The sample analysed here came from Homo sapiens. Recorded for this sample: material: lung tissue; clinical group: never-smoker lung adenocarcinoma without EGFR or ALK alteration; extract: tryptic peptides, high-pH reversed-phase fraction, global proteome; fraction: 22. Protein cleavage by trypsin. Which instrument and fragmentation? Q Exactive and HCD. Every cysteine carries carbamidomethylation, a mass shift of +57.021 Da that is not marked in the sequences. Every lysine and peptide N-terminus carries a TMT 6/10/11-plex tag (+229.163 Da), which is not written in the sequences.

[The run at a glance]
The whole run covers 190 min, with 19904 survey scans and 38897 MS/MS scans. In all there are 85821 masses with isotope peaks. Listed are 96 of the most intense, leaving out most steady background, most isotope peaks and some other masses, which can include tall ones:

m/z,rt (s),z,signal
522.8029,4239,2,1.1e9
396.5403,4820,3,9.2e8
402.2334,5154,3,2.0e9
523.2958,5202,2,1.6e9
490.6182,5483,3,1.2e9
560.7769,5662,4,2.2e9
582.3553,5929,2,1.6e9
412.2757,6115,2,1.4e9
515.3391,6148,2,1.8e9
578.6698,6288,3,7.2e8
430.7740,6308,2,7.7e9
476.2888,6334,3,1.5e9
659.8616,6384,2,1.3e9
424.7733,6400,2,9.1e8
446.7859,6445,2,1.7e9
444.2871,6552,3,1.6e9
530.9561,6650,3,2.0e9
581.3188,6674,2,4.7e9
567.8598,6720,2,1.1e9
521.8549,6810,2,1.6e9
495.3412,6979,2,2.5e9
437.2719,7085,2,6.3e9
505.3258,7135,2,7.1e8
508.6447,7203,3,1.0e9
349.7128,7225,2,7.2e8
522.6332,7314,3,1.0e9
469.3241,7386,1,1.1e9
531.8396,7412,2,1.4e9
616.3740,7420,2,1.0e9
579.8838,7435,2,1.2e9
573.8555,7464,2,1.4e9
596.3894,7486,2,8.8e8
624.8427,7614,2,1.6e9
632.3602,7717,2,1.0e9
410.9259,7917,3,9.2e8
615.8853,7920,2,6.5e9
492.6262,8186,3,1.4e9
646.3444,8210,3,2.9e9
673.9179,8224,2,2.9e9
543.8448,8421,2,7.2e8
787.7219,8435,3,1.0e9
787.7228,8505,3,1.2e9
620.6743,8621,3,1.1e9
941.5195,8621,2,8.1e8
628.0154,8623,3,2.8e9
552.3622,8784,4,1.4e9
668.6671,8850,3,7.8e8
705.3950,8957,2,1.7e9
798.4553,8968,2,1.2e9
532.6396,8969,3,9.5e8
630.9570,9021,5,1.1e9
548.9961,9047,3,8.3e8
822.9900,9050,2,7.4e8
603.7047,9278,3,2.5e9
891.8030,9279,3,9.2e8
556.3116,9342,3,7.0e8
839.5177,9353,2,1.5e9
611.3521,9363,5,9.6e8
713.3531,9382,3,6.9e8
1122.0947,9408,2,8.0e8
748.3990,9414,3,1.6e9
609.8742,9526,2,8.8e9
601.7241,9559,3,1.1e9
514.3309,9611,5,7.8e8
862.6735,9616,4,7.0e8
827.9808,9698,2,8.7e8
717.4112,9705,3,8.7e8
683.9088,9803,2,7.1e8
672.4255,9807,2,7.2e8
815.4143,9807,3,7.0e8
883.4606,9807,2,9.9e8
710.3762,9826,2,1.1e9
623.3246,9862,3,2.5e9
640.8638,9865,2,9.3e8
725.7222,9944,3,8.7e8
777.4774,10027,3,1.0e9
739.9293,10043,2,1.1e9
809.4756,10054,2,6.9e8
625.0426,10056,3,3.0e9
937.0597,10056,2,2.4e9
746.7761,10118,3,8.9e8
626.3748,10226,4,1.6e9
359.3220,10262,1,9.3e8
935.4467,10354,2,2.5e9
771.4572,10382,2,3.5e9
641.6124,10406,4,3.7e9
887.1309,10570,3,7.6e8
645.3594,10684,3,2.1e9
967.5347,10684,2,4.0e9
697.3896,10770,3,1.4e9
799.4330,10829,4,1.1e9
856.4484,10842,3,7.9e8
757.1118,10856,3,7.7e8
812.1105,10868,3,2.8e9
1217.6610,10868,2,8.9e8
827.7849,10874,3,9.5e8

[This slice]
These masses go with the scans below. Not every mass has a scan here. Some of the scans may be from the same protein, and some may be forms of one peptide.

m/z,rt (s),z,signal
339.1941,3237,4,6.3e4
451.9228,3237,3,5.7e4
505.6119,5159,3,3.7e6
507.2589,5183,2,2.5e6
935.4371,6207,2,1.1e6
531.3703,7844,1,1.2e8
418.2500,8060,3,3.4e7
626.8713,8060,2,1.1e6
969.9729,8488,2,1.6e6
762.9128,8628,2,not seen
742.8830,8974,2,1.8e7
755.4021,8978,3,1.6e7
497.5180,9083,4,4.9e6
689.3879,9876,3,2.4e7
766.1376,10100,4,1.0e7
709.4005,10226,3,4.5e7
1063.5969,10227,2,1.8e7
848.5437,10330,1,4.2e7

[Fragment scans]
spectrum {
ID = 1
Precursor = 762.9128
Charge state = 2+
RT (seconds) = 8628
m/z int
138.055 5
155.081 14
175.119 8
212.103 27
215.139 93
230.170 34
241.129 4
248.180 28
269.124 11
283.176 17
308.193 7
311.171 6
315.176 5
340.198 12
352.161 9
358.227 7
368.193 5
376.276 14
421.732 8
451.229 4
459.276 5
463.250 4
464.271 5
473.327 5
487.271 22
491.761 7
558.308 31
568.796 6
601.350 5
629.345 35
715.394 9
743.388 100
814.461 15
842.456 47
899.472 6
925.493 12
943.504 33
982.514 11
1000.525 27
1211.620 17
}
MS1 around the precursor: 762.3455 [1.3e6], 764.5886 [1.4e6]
Explained peaks:
215.139: y2 +PV
358.227: b2 +GA
487.271: b3 +E
558.308: b4 +A
629.345: b5 +A
743.388: b6 +N
842.456: b7 +V
943.504: b8 +T
1000.525: b9 +G
1211.620: b12 +PGG
925.493: b8-H2O
982.514: b9-H2O
459.276: a3
601.350: a5
715.394: a6
814.461: a7
155.081: GP internal
212.103: GPG internal
269.124: GPGG internal
311.171: PGGV internal
230.170: intact tag
Best match: GAEAANVTGPGGVPV
Match probability: 99%
Other candidates: none close
Protein: Y-box-binding protein 1 (YBX1, P67809)

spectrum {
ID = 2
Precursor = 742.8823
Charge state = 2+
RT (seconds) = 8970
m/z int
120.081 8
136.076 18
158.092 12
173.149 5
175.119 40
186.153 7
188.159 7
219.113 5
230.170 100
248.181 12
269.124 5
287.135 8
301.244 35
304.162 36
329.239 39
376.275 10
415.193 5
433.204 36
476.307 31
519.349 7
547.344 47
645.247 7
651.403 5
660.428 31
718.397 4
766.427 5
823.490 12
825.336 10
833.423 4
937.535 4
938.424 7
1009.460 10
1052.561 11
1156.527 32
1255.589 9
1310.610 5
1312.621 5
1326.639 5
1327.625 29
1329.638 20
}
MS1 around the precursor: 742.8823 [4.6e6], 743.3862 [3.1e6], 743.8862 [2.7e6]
Explained peaks:
175.119: y1 +R
304.162: y2 +E
433.204: y3 +E
825.336: y6 +YND
938.424: y7 +L
1009.460: y8 +A
1156.527: y9 +F
329.239: b1 +V
476.307: b2 +F
547.344: b3 +A
660.428: b4 +L
823.490: b5 +Y
937.535: b6 +N
1052.561: b7 +D
158.092: y1-NH3
287.135: y2-NH3
415.193: y3-H2O
645.247: y5-NH3
301.244: a1
519.349: a3
219.113: FA internal
120.081: F immonium
136.076: Y immonium
230.170: intact tag
Best match: VFALYNDEER
Match probability: 99%
Other candidates: none close
Protein: Nidogen-2 (NID2, Q14112)

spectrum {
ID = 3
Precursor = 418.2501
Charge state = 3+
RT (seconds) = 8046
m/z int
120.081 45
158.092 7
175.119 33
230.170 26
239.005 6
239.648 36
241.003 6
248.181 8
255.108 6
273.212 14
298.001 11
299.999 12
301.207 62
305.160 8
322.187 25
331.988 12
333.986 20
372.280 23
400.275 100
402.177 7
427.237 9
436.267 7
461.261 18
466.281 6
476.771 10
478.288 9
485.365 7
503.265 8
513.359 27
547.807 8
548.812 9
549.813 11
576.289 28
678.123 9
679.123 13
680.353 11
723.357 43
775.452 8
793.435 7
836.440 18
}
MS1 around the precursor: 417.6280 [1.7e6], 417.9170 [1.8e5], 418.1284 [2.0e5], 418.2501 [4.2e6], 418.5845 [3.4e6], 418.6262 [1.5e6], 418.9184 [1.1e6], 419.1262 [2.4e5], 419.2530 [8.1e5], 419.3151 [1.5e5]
Explained peaks:
175.119: y1 +R
322.187: y2 +F
478.288: y3 +R
239.648: y3²⁺
427.237: y6²⁺ +IFD
476.771: y7²⁺ +V
301.207: b1 +A
400.275: b2 +V
513.359: b3 +I
775.452: b5 +FD
466.281: b6²⁺ +R
158.092: y1-NH3
305.160: y2-NH3
461.261: y3-NH3
576.289: y4-NH3
723.357: y5-NH3
836.440: y6-NH3
273.212: a1
372.280: a2
485.365: a3
120.081: F immonium
230.170: intact tag
Best match: AVIFDRFR
Match probability: 99%
Other candidates: none close
Protein: Prohibitin 1 (PHB1, P35232)

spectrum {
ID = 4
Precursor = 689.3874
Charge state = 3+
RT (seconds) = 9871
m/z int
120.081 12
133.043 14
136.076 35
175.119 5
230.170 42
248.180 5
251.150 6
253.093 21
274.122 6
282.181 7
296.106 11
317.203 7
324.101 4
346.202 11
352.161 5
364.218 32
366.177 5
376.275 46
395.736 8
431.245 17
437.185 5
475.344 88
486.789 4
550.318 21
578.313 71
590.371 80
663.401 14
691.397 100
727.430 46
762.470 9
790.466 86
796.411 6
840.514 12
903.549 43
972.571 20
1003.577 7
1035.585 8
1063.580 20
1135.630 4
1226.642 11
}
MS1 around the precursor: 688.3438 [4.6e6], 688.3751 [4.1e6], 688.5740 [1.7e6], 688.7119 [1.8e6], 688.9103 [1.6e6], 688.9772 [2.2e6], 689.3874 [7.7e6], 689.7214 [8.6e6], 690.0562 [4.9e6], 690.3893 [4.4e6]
Explained peaks:
376.275: y1 +K
475.344: y2 +V
590.371: y3 +D
727.430: y4 +H
364.218: y4²⁺
840.514: y5 +L
1003.577: y6 +Y
317.203: b1 +S
431.245: b2 +N
578.313: b3 +F
691.397: b4 +L
790.466: b5 +V
903.549: b6 +L
1063.580: b7 +C
1226.642: b8 +Y
796.411: b11²⁺ +LHD
550.318: a3
663.401: a4
762.470: a5
1035.585: a7
251.150: LH internal
253.093: HD internal
274.122: LC internal
296.106: CY-CO internal
324.101: CY internal
352.161: HDV internal
366.177: LHD internal
437.185: LCY internal
120.081: F immonium
133.043: C(cam) immonium
136.076: Y immonium
230.170: intact tag
Best match: SNFLVLCYLHDVK
Match probability: 99%
Other candidates: none close
Protein: Prolyl endopeptidase (PREP, P48147)

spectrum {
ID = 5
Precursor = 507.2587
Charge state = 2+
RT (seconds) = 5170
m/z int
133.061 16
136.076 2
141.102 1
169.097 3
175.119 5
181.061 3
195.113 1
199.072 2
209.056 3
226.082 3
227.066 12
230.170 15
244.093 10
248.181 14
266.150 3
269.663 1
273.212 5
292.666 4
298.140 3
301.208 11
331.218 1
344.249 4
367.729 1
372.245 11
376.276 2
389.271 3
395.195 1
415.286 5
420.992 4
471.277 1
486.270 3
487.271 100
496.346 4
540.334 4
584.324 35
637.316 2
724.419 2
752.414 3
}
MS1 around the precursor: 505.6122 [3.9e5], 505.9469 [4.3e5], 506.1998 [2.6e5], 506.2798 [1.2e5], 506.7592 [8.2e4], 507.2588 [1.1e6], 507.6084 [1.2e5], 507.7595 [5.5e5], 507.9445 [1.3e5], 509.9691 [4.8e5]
Explained peaks:
133.061: y1 +N
301.208: b1 +A
372.245: b2 +A
487.271: b3 +D
584.324: b4 +P
752.414: b6 +PA
244.093: y2-H2O
273.212: a1
344.249: a2
724.419: a6
141.102: PA-CO internal
169.097: PA internal
195.113: PP internal
266.150: PPA internal
298.140: PAE internal
395.195: PPAE internal
230.170: intact tag
Best match: AADPPAEN
Match probability: 99%
Other candidates: none close
Protein: Y-box-binding protein 1 (YBX1, P67809)

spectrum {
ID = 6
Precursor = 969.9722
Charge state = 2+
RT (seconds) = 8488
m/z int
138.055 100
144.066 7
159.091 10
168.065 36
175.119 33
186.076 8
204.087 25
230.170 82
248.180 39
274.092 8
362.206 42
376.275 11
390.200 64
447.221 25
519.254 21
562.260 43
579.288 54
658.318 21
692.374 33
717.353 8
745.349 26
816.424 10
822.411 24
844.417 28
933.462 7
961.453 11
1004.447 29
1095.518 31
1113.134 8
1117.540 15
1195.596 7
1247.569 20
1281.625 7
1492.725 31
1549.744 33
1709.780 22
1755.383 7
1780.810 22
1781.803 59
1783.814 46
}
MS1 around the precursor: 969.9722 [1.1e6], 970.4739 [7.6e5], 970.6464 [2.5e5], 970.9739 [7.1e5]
Explained peaks: no ion series assigned
Best match: no peptide assigned

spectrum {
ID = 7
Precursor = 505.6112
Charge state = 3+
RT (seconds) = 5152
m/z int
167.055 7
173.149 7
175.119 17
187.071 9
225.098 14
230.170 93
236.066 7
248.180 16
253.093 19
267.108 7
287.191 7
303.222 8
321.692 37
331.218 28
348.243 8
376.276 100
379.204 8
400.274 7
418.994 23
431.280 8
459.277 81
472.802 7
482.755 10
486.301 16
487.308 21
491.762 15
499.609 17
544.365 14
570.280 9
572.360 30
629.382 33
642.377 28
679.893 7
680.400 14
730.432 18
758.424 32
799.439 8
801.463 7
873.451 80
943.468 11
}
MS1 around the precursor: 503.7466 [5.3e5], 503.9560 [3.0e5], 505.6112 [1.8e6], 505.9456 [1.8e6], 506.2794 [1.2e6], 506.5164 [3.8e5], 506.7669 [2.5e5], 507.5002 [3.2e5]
Explained peaks:
376.276: y1 +K
642.377: y3 +HE
321.692: y3²⁺
379.204: y4²⁺ +D
943.468: y6 +GE
331.218: b1 +T
459.277: b2 +Q
572.360: b3 +L
629.382: b4 +G
758.424: b5 +E
873.451: b6 +D
570.280: b8²⁺ +HE
487.308: y2-H2O
303.222: a1
431.280: a2
544.365: a3
730.432: a5
499.609: prec-H2O³⁺
187.071: GE internal
225.098: DH-CO internal
253.093: DH internal
267.108: HE internal
230.170: intact tag
Best match: TQLGEDHEK
Match probability: 99%
Other candidates: none close
Protein: Clustered mitochondria protein homolog (CLUH, O75153)

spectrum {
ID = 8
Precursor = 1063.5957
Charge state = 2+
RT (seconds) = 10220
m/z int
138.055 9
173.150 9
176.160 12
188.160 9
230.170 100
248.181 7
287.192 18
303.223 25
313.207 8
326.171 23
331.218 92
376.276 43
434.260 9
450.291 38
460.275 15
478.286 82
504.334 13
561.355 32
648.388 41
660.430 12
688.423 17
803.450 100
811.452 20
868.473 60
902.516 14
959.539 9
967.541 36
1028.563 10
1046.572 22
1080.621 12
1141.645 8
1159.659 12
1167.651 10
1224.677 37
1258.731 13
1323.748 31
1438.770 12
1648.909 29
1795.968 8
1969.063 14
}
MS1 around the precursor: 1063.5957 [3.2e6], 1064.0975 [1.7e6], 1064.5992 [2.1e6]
Explained peaks:
376.276: y1 +K
504.334: y2 +Q
561.355: y3 +G
648.388: y4 +S
811.452: y5 +Y
868.473: y6 +G
967.541: y7 +V
1080.621: y8 +I
1167.651: y9 +S
1224.677: y10 +G
1323.748: y11 +V
1438.770: y12 +D
1648.909: y14 +PL
1795.968: y15 +F
331.218: b1 +T
478.286: b2 +F
688.423: b4 +PL
803.450: b5 +D
902.516: b6 +V
959.539: b7 +G
1046.572: b8 +S
1159.659: b9 +I
1258.731: b10 +V
460.275: b2-H2O
1028.563: b8-H2O
1141.645: b9-H2O
303.223: a1
450.291: a2
660.430: a4
326.171: PLD internal
230.170: intact tag
Best match: TFPLDVGSIVGYSGQK
Match probability: 99%
Other candidates: none close
Protein: Prolyl endopeptidase (PREP, P48147)

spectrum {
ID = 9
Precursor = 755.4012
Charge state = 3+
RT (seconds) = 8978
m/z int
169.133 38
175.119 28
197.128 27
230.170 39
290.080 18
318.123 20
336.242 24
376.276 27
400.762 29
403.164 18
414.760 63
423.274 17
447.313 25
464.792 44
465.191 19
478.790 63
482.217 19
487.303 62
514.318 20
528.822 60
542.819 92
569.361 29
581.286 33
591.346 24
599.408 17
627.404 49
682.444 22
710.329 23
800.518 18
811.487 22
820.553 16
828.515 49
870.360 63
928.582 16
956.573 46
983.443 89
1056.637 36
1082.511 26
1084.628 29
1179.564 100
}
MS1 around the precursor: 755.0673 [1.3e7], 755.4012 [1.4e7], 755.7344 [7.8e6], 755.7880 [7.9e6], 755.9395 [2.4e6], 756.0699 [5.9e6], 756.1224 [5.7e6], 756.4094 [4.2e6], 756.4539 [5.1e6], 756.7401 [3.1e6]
Explained peaks:
175.119: y1 +R
482.217: y3 +FC
581.286: y4 +V
710.329: y5 +E
870.360: y6 +C
983.443: y7 +L
1082.511: y8 +V
1179.564: y9 +P
828.515: b5
414.760: b5²⁺
956.573: b6 +Q
478.790: b6²⁺
1084.628: b7 +Q
542.819: b7²⁺
591.346: b8²⁺ +P
318.123: y2-NH3
465.191: y3-NH3
569.361: b3-NH3
682.444: b4-NH3
811.487: b5-NH3
800.518: a5
928.582: a6
1056.637: a7
169.133: PV-CO internal
197.128: PV internal
290.080: CE internal
403.164: LCE internal
230.170: intact tag
Best match: RTVIEQQPVLCEVFCR with an M+1 precursor
Match probability: 99%
Other candidates: none close
Protein: Glutathione hydrolase 1 proenzyme (GGT1, P19440) (or a close relative)

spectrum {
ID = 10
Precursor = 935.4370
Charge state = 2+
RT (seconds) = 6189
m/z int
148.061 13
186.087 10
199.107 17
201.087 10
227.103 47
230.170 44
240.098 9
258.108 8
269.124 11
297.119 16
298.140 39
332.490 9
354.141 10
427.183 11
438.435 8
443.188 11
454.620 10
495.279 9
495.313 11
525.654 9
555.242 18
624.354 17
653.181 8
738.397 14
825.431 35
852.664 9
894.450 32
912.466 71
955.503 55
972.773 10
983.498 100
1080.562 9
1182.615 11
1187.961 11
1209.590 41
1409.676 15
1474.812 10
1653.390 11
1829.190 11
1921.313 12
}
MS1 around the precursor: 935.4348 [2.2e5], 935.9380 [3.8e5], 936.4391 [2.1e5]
Explained peaks:
148.061: y1 +E
495.313: b3 +PPA
624.354: b4 +E
738.397: b5 +N
825.431: b6 +S
912.466: b7 +S
983.498: b8 +A
1080.562: b9 +P
1209.590: b10 +E
1409.676: b12 +AE
201.087: y2-H2O
258.108: y3-H2O
443.188: y5-H2O
894.450: b7-H2O
955.503: a8
186.087: QG internal
199.107: PE-CO internal
227.103: PE internal
298.140: PAE internal
427.183: PEAE internal
555.242: PEAEQ internal
230.170: intact tag
Best match: PPAENSSAPEAEQGGAE
Match probability: 99%
Other candidates: none close
Protein: Y-box-binding protein 1 (YBX1, P67809)

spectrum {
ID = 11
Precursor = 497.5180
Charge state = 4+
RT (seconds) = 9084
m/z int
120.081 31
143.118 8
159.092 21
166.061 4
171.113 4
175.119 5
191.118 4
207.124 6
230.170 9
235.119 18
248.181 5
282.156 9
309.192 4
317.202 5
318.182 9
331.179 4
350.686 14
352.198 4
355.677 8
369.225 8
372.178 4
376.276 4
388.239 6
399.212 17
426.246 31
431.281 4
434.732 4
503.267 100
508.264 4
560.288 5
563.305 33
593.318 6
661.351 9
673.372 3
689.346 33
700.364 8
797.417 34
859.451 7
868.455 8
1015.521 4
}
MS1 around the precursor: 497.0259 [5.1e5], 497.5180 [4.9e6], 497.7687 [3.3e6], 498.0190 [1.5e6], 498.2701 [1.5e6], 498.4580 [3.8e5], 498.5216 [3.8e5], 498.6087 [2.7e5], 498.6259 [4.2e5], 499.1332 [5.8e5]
Explained peaks:
175.119: y1 +R
369.225: y3 +PP
426.246: y4 +G
563.305: y5 +H
282.156: y5²⁺
700.364: y6 +H
350.686: y6²⁺
797.417: y7 +P
399.212: y7²⁺
868.455: y8 +A
434.732: y8²⁺
1015.521: y9 +F
508.264: y9²⁺
593.318: y11²⁺ +GL
317.202: b1 +S
388.239: b2 +A
503.267: b3 +D
689.346: b4 +W
859.451: b6 +LG
352.198: y3-NH3
661.351: a4
143.118: LG-CO internal
171.113: LG internal
207.124: PH-CO internal
235.119: PH internal
318.182: GLF internal
372.178: PHH internal
120.081: F immonium
159.092: W immonium
230.170: intact tag
Best match: SADWLGLFAPHHGPPR
Match probability: 99%
Other candidates: none close
Protein: Acyl-coenzyme A diphosphatase NUDT19 (NUDT19, A8MXV4)

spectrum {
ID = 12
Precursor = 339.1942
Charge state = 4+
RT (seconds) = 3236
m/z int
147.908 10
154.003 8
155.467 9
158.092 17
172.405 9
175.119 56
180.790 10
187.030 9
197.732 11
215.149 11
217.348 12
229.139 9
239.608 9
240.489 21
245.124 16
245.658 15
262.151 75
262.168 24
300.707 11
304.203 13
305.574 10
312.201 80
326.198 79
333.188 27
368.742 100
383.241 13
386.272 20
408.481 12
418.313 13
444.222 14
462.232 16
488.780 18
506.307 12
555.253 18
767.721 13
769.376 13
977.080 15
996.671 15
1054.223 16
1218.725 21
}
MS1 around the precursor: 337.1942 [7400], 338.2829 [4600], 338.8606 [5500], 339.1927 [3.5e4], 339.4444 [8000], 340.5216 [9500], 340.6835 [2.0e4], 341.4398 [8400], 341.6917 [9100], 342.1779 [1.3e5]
Explained peaks:
175.119: y1 +R
262.151: y2 +S
333.188: y3 +A
462.232: y4 +E
386.272: b1 +R
262.168: b2²⁺ +H
326.198: b3²⁺ +Q
158.092: y1-NH3
245.124: y2-NH3
444.222: y4-H2O
506.307: b2-NH3
Best match: RHQLQEASR
Match probability: 99%
Other candidates: none close
Protein: Clustered mitochondria protein homolog (CLUH, O75153)

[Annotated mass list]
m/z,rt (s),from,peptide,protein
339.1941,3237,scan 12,RHQLQEASR,CLUH
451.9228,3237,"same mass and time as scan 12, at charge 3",RHQLQEASR,CLUH
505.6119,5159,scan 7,TQLGEDHEK,CLUH
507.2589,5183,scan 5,AADPPAEN,YBX1
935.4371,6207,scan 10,PPAENSSAPEAEQGGAE,YBX1
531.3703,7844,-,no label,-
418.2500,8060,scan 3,AVIFDRFR,PHB1
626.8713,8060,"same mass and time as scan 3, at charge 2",AVIFDRFR,PHB1
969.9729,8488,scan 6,no label,-
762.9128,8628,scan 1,GAEAANVTGPGGVPV,YBX1
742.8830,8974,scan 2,VFALYNDEER,NID2
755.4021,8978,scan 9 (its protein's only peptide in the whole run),RTVIEQQPVLCEVFCR with an M+1 precursor,GGT1 (or a close relative) (rests on one peptide)
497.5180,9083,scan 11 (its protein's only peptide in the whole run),SADWLGLFAPHHGPPR,NUDT19 (rests on one peptide)
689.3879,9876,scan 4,SNFLVLCYLHDVK,PREP
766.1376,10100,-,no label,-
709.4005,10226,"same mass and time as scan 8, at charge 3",TFPLDVGSIVGYSGQK,PREP
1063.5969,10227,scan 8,TFPLDVGSIVGYSGQK,PREP
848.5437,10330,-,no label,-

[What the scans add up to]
- Scans 1, 5 and 10: 3 peptides of Y-box-binding protein 1 (YBX1, P67809). These scans cover residues 119-133 and 305-324 of its 324 residues.
- Scans 4 and 8: 2 peptides of Prolyl endopeptidase (PREP, P48147). These scans cover residues 346-358 and 374-389 of its 710 residues.
- Scans 7 and 12: 2 peptides of Clustered mitochondria protein homolog (CLUH, O75153). These scans cover residues 1178-1186 and 1263-1271 of its 1309 residues.